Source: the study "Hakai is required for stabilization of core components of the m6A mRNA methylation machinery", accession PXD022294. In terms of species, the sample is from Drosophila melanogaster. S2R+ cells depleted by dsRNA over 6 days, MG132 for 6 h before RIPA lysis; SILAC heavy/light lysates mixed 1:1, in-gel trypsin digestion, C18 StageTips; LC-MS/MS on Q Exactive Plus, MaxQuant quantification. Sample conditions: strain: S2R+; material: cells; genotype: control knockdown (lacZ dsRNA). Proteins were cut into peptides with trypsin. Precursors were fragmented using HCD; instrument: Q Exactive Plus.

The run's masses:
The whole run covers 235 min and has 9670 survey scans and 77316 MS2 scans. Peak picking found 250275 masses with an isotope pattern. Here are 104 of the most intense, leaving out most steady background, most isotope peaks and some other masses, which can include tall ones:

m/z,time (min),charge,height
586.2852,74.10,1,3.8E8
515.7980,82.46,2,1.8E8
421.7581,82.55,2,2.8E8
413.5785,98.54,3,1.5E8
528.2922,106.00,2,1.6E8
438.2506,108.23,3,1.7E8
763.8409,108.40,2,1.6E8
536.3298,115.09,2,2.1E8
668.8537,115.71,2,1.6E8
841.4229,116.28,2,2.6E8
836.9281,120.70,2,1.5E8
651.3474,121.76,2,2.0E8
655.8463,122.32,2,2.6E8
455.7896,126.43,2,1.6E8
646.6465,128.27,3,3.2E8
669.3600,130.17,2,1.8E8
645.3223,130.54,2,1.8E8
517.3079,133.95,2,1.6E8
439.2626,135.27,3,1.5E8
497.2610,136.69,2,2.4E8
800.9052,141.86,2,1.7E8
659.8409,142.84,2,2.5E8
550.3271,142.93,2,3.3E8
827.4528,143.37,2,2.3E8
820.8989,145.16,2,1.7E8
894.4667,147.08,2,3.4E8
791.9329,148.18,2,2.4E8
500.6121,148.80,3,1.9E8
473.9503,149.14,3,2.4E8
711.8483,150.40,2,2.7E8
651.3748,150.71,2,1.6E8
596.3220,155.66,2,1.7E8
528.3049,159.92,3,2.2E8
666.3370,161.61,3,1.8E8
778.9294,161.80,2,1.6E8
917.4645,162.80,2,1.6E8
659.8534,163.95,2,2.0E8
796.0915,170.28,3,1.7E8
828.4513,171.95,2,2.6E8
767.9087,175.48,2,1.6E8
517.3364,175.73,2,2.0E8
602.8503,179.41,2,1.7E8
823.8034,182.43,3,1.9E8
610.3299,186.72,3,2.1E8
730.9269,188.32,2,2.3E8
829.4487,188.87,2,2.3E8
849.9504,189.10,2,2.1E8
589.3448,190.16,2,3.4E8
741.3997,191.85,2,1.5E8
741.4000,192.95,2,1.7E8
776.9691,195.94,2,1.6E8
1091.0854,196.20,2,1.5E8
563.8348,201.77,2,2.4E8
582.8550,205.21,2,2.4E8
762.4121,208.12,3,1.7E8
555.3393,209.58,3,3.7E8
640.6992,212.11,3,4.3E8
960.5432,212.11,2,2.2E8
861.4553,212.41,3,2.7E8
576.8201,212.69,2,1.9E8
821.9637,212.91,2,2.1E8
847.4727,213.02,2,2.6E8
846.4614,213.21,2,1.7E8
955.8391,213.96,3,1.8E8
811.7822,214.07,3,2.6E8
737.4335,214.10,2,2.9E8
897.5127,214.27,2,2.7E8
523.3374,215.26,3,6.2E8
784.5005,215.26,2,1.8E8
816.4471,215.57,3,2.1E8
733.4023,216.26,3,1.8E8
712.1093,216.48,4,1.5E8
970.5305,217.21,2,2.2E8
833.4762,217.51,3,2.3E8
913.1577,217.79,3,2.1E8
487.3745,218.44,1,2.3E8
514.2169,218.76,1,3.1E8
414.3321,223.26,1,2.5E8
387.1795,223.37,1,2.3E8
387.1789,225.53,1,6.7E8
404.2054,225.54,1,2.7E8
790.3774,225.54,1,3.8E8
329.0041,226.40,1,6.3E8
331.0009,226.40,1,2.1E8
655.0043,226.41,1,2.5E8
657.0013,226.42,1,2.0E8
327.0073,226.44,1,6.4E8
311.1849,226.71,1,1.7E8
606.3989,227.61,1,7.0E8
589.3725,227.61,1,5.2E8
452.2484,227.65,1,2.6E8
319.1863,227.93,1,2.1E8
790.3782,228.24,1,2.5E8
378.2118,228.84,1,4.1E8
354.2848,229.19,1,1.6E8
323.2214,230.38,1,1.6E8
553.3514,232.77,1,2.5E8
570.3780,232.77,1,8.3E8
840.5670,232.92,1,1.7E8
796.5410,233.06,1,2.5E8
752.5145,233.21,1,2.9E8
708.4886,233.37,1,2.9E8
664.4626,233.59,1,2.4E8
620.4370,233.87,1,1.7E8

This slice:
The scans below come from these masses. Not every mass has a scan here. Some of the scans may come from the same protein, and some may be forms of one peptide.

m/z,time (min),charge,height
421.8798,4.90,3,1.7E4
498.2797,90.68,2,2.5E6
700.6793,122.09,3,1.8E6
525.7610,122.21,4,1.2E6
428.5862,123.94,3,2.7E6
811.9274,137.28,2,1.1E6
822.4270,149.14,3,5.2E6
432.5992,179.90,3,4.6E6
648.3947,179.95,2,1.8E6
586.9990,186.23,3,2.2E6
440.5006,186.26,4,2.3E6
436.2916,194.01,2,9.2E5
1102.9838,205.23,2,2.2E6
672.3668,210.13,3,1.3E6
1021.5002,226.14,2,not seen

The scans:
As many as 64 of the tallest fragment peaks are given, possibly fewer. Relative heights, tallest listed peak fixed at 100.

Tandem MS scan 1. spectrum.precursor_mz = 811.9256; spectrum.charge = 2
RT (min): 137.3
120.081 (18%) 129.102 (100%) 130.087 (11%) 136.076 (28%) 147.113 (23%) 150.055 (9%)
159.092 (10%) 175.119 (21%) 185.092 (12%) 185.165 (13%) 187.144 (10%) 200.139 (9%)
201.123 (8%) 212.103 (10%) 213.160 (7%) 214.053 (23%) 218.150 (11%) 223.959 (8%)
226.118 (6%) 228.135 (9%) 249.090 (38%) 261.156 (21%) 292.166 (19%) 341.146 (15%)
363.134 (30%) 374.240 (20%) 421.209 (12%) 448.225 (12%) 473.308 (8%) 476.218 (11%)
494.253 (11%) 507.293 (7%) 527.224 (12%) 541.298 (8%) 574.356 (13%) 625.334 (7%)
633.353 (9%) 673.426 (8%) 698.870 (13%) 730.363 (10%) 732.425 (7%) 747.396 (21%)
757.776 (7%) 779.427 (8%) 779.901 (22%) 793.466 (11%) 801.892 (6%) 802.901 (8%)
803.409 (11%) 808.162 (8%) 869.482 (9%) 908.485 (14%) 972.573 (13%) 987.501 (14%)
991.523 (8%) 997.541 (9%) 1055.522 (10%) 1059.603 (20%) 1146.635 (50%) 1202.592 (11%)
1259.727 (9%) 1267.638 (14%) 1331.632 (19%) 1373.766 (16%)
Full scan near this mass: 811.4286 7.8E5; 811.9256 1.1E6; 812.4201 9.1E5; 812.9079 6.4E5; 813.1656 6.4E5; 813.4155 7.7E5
Best hit: TM(ox)NLSSGEIVTVLNK at M+1 [almost certain, 99%]
Source protein: Fanconi anemia group I protein homolog (Fanci, A1Z7L1)
Fragment assignments: {"129.102": "y(1)-18", "130.087": "y(1)-17", "147.113": "y(1)", "185.092": "b(2)-64", "249.090": "b(2)", "261.156": "y(2)", "363.134": "b(3)", "374.240": "y(3)", "448.225": "a(4)", "473.308": "y(4)", "476.218": "b(4)", "574.356": "y(5)", "673.426": "y(6)", "779.427": "precursor-64(2+)", "972.573": "y(9)", "1059.603": "y(10)", "1146.635": "y(11)", "1259.727": "y(12)", "1373.766": "y(13)"}

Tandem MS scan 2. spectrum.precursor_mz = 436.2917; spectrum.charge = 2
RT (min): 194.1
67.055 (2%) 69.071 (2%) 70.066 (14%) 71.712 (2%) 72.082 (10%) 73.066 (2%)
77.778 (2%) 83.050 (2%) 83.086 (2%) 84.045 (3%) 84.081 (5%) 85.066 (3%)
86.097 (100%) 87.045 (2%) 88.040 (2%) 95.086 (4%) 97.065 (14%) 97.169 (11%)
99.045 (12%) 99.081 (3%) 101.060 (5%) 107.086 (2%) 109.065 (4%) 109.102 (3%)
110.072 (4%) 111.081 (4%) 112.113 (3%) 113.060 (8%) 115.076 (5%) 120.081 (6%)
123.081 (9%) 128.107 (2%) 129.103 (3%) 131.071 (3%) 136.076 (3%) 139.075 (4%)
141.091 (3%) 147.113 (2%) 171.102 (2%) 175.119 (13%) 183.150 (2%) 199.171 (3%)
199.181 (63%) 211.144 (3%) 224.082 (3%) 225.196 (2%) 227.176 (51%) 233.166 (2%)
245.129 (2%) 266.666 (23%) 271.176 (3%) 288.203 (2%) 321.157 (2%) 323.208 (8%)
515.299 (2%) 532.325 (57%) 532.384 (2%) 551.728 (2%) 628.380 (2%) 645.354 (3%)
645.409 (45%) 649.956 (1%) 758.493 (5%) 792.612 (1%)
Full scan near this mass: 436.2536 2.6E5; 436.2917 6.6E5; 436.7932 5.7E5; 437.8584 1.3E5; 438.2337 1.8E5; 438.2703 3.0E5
Best hit: ILLPFLR [about even, 40%]; else LILPFLR [less likely, 25%]
The I/L forms fit the peaks equally well.
Source protein: Fanconi anemia group I protein homolog (Fanci, A1Z7L1), if the peptide is right
Fragment assignments (best match): {"70.066": "immonium P", "86.097": "immonium L/I", "120.081": "immonium F", "175.119": "y(1)", "183.150": "LP-28 internal", "199.181": "a(2)", "211.144": "LP internal", "227.176": "b(2)", "245.129": "PF internal", "266.666": "y(4)(2+)", "271.176": "y(2)-17", "288.203": "y(2)", "323.208": "y(5)(2+)", "515.299": "y(4)-17", "532.325": "y(4)", "628.380": "y(5)-17", "645.409": "y(5)", "758.493": "y(6)"}

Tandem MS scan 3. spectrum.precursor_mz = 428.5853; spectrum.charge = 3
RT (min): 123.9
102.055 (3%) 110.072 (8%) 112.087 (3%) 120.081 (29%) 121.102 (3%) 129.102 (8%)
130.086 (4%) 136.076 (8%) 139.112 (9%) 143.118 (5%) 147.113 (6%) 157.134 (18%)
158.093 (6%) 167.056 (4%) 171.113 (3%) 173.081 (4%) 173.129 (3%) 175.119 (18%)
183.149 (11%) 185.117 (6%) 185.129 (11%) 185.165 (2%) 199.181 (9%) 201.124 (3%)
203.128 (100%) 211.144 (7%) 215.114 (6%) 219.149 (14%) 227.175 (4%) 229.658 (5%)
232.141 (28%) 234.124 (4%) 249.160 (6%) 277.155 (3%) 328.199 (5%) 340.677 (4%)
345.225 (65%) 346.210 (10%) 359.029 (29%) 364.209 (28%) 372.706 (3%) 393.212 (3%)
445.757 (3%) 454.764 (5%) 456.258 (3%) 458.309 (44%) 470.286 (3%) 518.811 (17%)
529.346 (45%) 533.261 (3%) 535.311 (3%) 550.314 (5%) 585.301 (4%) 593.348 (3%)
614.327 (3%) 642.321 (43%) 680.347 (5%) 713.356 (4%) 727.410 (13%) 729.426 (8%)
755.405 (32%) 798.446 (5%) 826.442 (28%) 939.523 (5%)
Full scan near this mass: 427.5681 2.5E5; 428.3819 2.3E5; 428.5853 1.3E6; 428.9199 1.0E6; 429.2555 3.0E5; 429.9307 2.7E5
Best hit: AIRDEGLALLGR [almost certain, 99%]
Source protein: Aspartyl beta-hydroxylase, isoform L (Asph, A0A0B4KFS5)
Fragment assignments: {"102.055": "immonium E", "112.087": "immonium R-17", "143.118": "GL-28 internal", "157.134": "a(2)", "158.093": "y(1)-17", "171.113": "GL internal", "175.119": "y(1)", "185.129": "b(2)", "199.181": "LL-28 internal", "215.114": "y(2)-17", "227.175": "LL internal", "229.658": "y(4)(2+)", "232.141": "y(2)", "328.199": "y(3)-17", "345.225": "y(3)", "456.258": "b(4)", "458.309": "y(4)", "529.346": "y(5)", "550.314": "y(10)(2+)", "585.301": "b(5)", "614.327": "a(6)", "642.321": "b(6)", "727.410": "a(7)", "755.405": "b(7)", "798.446": "a(8)", "826.442": "b(8)", "939.523": "b(9)"}

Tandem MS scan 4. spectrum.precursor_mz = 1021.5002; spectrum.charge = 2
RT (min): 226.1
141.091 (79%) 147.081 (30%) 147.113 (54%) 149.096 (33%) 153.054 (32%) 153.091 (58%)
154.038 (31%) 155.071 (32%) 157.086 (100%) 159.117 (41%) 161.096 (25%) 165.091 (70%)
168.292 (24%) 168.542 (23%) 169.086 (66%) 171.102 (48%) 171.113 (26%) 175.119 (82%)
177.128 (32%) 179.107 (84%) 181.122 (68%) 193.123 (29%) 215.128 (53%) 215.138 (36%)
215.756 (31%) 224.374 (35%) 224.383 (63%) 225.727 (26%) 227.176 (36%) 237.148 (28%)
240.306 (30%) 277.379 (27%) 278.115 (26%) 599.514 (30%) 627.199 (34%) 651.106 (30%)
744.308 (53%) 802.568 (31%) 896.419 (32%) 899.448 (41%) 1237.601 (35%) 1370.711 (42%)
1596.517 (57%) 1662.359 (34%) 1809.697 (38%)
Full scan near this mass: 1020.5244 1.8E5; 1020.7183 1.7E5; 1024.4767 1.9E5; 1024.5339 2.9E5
Best hit: no peptide assigned

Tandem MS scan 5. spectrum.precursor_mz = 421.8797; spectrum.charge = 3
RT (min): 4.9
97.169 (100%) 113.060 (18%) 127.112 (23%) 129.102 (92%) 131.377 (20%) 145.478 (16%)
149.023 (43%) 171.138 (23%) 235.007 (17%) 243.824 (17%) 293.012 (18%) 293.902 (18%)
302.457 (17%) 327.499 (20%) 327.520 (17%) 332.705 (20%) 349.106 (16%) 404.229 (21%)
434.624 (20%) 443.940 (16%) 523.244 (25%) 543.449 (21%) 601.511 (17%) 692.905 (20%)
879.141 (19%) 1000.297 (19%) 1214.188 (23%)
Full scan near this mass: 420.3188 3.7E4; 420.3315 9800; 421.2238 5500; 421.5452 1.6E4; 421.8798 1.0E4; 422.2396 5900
Best hit: unidentified

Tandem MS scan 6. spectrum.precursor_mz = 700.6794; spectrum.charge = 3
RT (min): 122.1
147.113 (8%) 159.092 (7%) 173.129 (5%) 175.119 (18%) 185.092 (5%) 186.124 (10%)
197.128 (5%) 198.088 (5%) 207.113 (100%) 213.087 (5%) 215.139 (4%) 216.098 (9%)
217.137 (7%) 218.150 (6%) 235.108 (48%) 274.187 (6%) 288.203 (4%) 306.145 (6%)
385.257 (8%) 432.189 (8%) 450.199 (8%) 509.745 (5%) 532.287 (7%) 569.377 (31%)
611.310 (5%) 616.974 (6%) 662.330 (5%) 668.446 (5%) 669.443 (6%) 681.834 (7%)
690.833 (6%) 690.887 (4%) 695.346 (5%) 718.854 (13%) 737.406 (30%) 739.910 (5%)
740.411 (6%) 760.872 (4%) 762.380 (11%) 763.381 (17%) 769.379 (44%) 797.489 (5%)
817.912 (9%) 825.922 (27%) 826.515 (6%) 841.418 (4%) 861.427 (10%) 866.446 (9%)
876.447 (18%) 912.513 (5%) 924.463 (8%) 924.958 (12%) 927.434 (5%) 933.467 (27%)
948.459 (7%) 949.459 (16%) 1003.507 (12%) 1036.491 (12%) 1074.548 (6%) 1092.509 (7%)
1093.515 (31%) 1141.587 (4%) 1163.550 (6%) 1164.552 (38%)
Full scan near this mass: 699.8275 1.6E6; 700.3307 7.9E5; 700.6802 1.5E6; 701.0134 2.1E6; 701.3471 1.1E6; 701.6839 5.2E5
Best hit: SFNTLTTNFAHEPSAHLGR [almost certain, 99%]
Source protein: Aspartyl beta-hydroxylase, isoform L (Asph, A0A0B4KFS5)
Fragment assignments: {"175.119": "y(1)", "185.092": "PS internal", "197.128": "TL-18 internal", "198.088": "NT-18 internal", "207.113": "a(2)", "215.139": "TL internal", "216.098": "NT internal", "235.108": "b(2)", "432.189": "b(4)-18", "450.199": "b(4)", "611.310": "y(11)(2+)", "718.854": "y(13)(2+)", "737.406": "y(7)", "760.872": "y(14)-17(2+)", "769.379": "y(14)(2+)", "825.922": "y(15)(2+)", "866.446": "y(8)", "876.447": "y(16)(2+)", "924.463": "y(17)-18(2+)", "924.958": "y(17)-17(2+)", "933.467": "y(17)(2+)", "1003.507": "y(9)", "1074.548": "y(10)"}

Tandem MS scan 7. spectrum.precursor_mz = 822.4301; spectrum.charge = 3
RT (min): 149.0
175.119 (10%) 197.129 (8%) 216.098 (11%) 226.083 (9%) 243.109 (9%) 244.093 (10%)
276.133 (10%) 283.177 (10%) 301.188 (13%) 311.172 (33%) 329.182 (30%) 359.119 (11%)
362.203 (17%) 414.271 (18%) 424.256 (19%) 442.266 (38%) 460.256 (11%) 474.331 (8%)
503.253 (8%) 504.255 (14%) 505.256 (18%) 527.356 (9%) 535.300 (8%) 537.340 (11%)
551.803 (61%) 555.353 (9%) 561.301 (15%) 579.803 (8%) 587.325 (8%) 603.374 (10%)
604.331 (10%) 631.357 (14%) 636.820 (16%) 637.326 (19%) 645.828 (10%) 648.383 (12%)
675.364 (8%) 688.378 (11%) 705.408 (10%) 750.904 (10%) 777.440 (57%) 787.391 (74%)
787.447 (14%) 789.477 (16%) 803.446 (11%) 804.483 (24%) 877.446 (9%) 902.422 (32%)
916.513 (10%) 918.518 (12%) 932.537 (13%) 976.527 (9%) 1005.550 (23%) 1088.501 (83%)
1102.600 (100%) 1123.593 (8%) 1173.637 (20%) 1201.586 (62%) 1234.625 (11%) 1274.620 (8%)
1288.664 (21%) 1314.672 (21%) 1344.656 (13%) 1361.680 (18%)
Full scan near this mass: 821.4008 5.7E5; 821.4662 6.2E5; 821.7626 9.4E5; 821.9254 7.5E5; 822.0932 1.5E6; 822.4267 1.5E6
Best hit: QLGHVLGVQNEDAPSESVELTLK at M+2 [almost certain, 99%]
Source protein: Fanconi anemia group I protein homolog (Fanci, A1Z7L1)
Fragment assignments: {"359.119": "NED internal", "474.331": "y(4)", "535.300": "b(5)", "551.803": "y(10)(2+)", "579.803": "b(11)-17(2+)", "587.325": "y(11)(2+)", "603.374": "y(5)", "631.357": "b(6)-17", "636.820": "b(12)-18(2+)", "637.326": "b(12)-18(2+) iso1", "645.828": "b(12)(2+)", "648.383": "b(6)", "688.378": "b(7)-17", "705.408": "b(7)", "787.447": "b(8)-17", "789.477": "y(7)", "804.483": "b(8)", "918.518": "y(8)", "932.537": "b(9)", "1005.550": "y(9)", "1102.600": "y(10)", "1173.637": "y(11)", "1288.664": "y(12)", "1344.656": "b(13)-17", "1361.680": "b(13)"}

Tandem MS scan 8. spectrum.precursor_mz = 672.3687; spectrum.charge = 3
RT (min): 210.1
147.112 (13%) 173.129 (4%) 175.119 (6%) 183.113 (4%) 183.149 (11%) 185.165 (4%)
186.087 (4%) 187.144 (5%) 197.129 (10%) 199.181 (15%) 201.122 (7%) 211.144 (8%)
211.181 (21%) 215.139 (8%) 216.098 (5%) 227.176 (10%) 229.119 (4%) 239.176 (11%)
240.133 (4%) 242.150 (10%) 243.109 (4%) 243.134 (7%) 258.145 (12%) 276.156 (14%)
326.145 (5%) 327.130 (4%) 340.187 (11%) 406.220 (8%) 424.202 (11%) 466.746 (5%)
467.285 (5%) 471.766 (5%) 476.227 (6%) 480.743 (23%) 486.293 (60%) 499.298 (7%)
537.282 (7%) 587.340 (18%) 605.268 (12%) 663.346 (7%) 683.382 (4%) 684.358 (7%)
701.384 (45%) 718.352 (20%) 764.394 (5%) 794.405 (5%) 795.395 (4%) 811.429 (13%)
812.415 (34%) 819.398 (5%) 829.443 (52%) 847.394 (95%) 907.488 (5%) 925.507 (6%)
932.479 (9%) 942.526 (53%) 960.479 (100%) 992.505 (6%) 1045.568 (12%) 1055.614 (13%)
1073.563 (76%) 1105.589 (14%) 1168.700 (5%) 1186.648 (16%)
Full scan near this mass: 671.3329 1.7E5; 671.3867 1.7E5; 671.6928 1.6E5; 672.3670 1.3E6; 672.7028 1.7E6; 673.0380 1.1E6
Best hit: GRFDELELLIQNTPIEK [highly likely, 90%]
Source protein: a variant or close relative of Fanconi anemia group I protein homolog (Fanci, A1Z7L1)
Fragment assignments: {"147.112": "y(1)", "183.149": "PI-28 internal", "199.181": "LL-28 internal", "211.144": "PI internal", "215.139": "EL-28 internal", "216.098": "NT internal", "227.176": "LL internal", "242.150": "IQ internal", "243.109": "QN internal", "243.134": "EL internal", "258.145": "y(2)-18", "276.156": "y(2)", "340.187": "PIE internal", "406.220": "y(7)-18(2+)", "424.202": "b(7)(2+)", "471.766": "y(8)(2+)", "476.227": "b(4)", "480.743": "b(8)(2+)", "486.293": "y(4)", "537.282": "b(9)(2+)", "587.340": "y(5)", "605.268": "b(5)", "684.358": "y(6)-17", "701.384": "y(6)", "718.352": "b(6)", "811.429": "y(7)-18", "812.415": "y(7)-17", "819.398": "a(7)", "829.443": "y(7)", "847.394": "b(7)", "925.507": "y(8)-17", "932.479": "a(8)", "942.526": "y(8)", "960.479": "b(8)", "1045.568": "a(9)", "1055.614": "y(9)", "1073.563": "b(9)", "1168.700": "y(10)", "1186.648": "b(10)"}

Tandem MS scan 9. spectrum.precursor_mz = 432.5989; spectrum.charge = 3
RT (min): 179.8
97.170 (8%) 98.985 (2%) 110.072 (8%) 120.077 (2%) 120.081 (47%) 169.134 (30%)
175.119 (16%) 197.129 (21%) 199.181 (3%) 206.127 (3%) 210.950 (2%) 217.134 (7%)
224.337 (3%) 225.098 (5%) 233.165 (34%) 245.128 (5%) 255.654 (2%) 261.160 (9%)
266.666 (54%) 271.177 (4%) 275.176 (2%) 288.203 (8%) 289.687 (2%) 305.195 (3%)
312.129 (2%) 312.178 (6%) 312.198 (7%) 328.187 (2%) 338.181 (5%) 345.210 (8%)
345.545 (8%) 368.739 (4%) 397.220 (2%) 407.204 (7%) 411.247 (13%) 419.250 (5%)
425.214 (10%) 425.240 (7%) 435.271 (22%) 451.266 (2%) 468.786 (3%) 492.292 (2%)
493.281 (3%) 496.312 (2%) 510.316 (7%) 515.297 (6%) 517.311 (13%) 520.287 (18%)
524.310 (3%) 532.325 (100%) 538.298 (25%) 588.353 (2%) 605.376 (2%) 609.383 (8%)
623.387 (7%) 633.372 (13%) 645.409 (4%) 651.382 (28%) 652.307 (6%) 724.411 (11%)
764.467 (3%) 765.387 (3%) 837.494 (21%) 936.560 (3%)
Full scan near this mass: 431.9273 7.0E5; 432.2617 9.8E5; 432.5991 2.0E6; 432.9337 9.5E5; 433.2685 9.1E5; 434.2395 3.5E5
Best hit: ISHSILLPFLR [almost certain, 99%]
Source protein: Fanconi anemia group I protein homolog (Fanci, A1Z7L1)
Fragment assignments: {"110.072": "immonium H", "120.081": "immonium F", "175.119": "y(1)", "217.134": "PF-28 internal", "225.098": "SH internal", "245.128": "PF internal", "266.666": "y(4)(2+)", "271.177": "y(2)-17", "288.203": "y(2)", "312.129": "SHS internal", "338.181": "b(3)", "397.220": "a(4)", "407.204": "b(4)-18", "425.214": "b(4)", "435.271": "y(3)", "451.266": "HSIL internal", "515.297": "y(4)-17", "520.287": "b(5)-18", "532.325": "y(4)", "538.298": "b(5)", "623.387": "a(6)", "633.372": "b(6)-18", "645.409": "y(5)", "651.382": "b(6)", "764.467": "b(7)"}
Probable co-eluting peptide: FLPVLDVVVHR, charge 3, m/z 431.93; its peaks: b(2) 261.160, y(2) 312.178, y(3) 411.247, y(4) 510.316, y(5) 609.383, y(6) 724.411, y(7) 837.494, y(8) 936.560

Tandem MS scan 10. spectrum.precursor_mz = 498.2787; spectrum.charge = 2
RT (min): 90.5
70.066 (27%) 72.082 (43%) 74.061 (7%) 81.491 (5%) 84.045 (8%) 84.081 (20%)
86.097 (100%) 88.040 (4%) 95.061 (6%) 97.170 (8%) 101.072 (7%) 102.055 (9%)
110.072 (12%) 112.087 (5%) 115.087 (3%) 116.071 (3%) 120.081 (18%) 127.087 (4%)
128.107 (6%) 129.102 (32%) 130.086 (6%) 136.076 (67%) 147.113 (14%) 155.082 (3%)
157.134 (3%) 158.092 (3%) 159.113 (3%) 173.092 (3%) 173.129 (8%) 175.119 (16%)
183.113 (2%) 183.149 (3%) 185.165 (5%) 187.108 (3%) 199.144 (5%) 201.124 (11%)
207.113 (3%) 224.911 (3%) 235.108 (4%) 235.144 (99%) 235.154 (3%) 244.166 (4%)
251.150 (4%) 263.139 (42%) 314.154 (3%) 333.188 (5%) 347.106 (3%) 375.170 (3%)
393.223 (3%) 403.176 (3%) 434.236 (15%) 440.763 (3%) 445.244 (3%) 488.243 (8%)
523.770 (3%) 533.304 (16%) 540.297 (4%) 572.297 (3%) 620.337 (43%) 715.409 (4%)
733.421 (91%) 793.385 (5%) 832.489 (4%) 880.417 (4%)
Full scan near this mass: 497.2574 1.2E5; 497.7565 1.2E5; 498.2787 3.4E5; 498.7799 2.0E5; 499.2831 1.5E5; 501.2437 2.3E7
Best hit: YVLSVTASR [almost certain, 99%]
Source protein: Fanconi anemia group I protein homolog (Fanci, A1Z7L1)
Fragment assignments: {"72.082": "immonium V", "74.061": "immonium T", "86.097": "immonium L/I", "112.087": "immonium R-17", "136.076": "immonium Y", "155.082": "TA-18 internal", "158.092": "y(1)-17", "159.113": "SV-28 internal", "173.092": "TA internal", "173.129": "LS-28 internal", "175.119": "y(1)", "183.113": "LS-18 internal", "187.108": "SV internal", "201.124": "LS internal", "235.144": "a(2)", "263.139": "b(2)", "333.188": "y(3)", "434.236": "y(4)", "445.244": "b(4)-18", "533.304": "y(5)", "620.337": "y(6)", "715.409": "y(7)-18", "733.421": "y(7)", "832.489": "y(8)"}

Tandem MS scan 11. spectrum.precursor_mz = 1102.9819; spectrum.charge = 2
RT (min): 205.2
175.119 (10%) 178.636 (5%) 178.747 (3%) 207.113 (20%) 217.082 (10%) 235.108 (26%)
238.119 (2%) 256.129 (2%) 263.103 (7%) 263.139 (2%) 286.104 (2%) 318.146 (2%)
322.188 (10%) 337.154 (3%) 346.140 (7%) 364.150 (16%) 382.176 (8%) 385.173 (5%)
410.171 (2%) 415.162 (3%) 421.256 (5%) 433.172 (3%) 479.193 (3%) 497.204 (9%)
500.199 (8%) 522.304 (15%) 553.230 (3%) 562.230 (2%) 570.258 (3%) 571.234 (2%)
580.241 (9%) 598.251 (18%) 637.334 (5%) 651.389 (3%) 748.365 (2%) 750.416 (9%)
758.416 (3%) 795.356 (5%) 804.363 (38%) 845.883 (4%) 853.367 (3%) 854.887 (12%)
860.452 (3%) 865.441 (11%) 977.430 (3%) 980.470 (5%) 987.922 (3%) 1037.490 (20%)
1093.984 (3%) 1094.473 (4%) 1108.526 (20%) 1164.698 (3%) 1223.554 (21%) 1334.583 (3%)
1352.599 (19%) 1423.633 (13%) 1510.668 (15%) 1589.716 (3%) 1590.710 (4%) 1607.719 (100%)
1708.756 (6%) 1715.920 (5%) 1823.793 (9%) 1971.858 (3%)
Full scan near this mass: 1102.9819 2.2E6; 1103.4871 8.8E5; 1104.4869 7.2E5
Best hit: SFFDTPSAEDAGDDLDTVFR [almost certain, 99%]
Source protein: Fanconi anemia group I protein homolog (Fanci, A1Z7L1)
Fragment assignments: {"175.119": "y(1)", "207.113": "a(2)", "217.082": "DT internal", "235.108": "b(2)", "238.119": "PSA-18 internal", "256.129": "PSA internal", "263.103": "FD internal", "322.188": "y(2)", "346.140": "FDT-18 internal", "364.150": "FDT internal", "382.176": "b(3)", "385.173": "PSAE internal", "410.171": "FFD internal", "421.256": "y(3)", "479.193": "b(4)-18", "497.204": "b(4)", "500.199": "PSAED internal", "522.304": "y(4)", "570.258": "a(5)", "571.234": "PSAEDA internal", "580.241": "b(5)-18", "598.251": "b(5)", "637.334": "y(5)", "750.416": "y(6)", "795.356": "y(15)-18(2+)", "804.363": "y(15)(2+)", "845.883": "y(16)-18(2+)", "853.367": "b(8)", "854.887": "y(16)(2+)", "865.441": "y(7)", "977.430": "y(18)-17(2+)", "980.470": "y(8)", "1037.490": "y(9)", "1093.984": "precursor-18(2+)", "1094.473": "precursor-17(2+)", "1108.526": "y(10)", "1223.554": "y(11)", "1334.583": "y(12)-18", "1352.599": "y(12)", "1423.633": "y(13)", "1510.668": "y(14)", "1589.716": "y(15)-18", "1590.710": "y(15)-18 iso1", "1607.719": "y(15)", "1708.756": "y(16)", "1823.793": "y(17)"}

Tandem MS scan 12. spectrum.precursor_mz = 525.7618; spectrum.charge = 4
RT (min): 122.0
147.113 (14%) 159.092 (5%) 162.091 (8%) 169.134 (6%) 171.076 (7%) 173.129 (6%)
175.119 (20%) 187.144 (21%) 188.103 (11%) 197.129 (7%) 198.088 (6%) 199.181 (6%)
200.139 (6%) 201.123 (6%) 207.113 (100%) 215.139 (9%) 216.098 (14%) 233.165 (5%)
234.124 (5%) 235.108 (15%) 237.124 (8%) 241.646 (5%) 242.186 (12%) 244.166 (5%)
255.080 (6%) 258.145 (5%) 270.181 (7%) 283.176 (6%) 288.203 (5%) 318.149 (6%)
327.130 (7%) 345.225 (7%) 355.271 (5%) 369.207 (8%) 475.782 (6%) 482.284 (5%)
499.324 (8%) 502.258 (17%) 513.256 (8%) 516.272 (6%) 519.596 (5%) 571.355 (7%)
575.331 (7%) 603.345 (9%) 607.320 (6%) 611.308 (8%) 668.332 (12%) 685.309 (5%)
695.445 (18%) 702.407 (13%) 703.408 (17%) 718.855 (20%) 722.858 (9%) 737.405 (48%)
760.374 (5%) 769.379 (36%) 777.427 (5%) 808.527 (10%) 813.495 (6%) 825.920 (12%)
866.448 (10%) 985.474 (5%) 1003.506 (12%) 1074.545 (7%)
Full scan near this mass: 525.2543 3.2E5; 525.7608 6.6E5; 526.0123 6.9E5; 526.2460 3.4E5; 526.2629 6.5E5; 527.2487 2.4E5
The same neutral mass as scan 6, at another charge and at about the same time. Recurring here: scan 6's y(7), y(8), y(9), y(10), y(11)(2+), y(13)(2+), y(14)(2+) and y(15)(2+).
Best hit: SFNTLTTNFAHEPSAHLGR [almost certain, 99%]
Source protein: Aspartyl beta-hydroxylase, isoform L (Asph, A0A0B4KFS5)
Fragment assignments: {"175.119": "y(1)", "187.144": "TL-28 internal", "188.103": "NT-28 internal", "197.129": "TL-18 internal", "198.088": "NT-18 internal", "207.113": "a(2)", "215.139": "TL internal", "216.098": "NT internal", "235.108": "b(2)", "241.646": "y(4)(2+)", "345.225": "y(3)", "369.207": "y(7)(2+)", "482.284": "y(4)", "502.258": "y(9)(2+)", "513.256": "y(14)(3+)", "611.308": "y(11)(2+)", "668.332": "y(12)(2+)", "718.855": "y(13)(2+)", "737.405": "y(7)", "760.374": "y(14)-18(2+)", "769.379": "y(14)(2+)", "825.920": "y(15)(2+)", "866.448": "y(8)", "1003.506": "y(9)", "1074.545": "y(10)"}

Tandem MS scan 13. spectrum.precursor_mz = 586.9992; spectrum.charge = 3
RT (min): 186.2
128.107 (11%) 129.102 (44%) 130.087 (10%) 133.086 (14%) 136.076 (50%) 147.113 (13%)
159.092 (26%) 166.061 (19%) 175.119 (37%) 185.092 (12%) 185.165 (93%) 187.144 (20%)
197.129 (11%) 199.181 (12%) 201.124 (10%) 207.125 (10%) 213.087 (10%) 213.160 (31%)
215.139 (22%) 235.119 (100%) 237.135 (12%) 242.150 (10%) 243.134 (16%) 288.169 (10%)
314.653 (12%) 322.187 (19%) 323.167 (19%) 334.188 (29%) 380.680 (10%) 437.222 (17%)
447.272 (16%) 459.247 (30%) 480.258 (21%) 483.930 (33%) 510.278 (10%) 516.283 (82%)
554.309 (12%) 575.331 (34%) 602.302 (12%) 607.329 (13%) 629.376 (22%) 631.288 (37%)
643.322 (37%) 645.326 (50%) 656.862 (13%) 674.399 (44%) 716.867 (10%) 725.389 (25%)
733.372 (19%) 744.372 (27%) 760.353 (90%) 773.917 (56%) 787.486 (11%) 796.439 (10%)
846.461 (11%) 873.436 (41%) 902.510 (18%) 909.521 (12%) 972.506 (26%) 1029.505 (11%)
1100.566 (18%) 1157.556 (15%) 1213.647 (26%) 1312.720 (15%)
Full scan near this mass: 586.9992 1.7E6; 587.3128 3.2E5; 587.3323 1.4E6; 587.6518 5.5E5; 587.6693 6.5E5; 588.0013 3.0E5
Best hit: LVPHVLQVIDWHFR [almost certain, 99%]
Source protein: Fanconi anemia group I protein homolog (Fanci, A1Z7L1)
Fragment assignments: {"159.092": "immonium W", "175.119": "y(1)", "185.165": "a(2)", "197.129": "VP internal", "207.125": "PH-28 internal", "213.160": "b(2)", "235.119": "PH internal", "237.135": "HV internal", "242.150": "LQ internal", "314.653": "y(4)-17(2+)", "322.187": "y(2)", "323.167": "y(4)(2+)", "334.188": "VPH internal", "380.680": "y(5)(2+)", "437.222": "y(6)(2+)", "447.272": "b(4)", "459.247": "y(3)", "483.930": "y(11)(3+)", "516.283": "y(12)(3+)", "575.331": "PHVLQ internal", "607.329": "y(9)(2+)", "645.326": "y(4)", "656.862": "y(10)(2+)", "674.399": "PHVLQV internal", "725.389": "y(11)(2+)", "760.353": "y(5)", "773.917": "y(12)(2+)", "787.486": "b(7)", "873.436": "y(6)", "972.506": "y(7)", "1100.566": "y(8)", "1213.647": "y(9)", "1312.720": "y(10)"}

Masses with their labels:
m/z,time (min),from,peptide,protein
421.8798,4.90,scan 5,unknown,-
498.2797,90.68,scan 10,YVLSVTASR,Fanci
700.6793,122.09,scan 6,SFNTLTTNFAHEPSAHLGR,Asph
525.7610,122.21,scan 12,SFNTLTTNFAHEPSAHLGR,Asph
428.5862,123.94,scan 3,AIRDEGLALLGR,Asph
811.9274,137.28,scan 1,TM(ox)NLSSGEIVTVLNK at M+1,Fanci
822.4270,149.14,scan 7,QLGHVLGVQNEDAPSESVELTLK at M+2,Fanci
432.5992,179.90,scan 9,ISHSILLPFLR,Fanci
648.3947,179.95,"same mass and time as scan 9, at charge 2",ISHSILLPFLR,Fanci
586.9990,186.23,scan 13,LVPHVLQVIDWHFR,Fanci
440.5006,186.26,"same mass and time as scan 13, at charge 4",LVPHVLQVIDWHFR,Fanci
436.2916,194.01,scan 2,ILLPFLR (only a guess),"Fanci, if the peptide is right"
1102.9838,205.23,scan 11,SFFDTPSAEDAGDDLDTVFR,Fanci
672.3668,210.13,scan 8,GRFDELELLIQNTPIEK,a variant or close relative of Fanci
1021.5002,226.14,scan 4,unknown,-

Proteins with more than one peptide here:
- Scans 1, 7, 8, 9, 10, 11 and 13: 7 peptides of Fanconi anemia group I protein homolog (Fanci, A1Z7L1) or of its close relatives. Scan 2 may belong here too.
- Scans 3, 6 and 12: 2 peptides of Aspartyl beta-hydroxylase, isoform L (Asph, A0A0B4KFS5). These scans cover residues 592-610 and 829-840 of its 991 residues.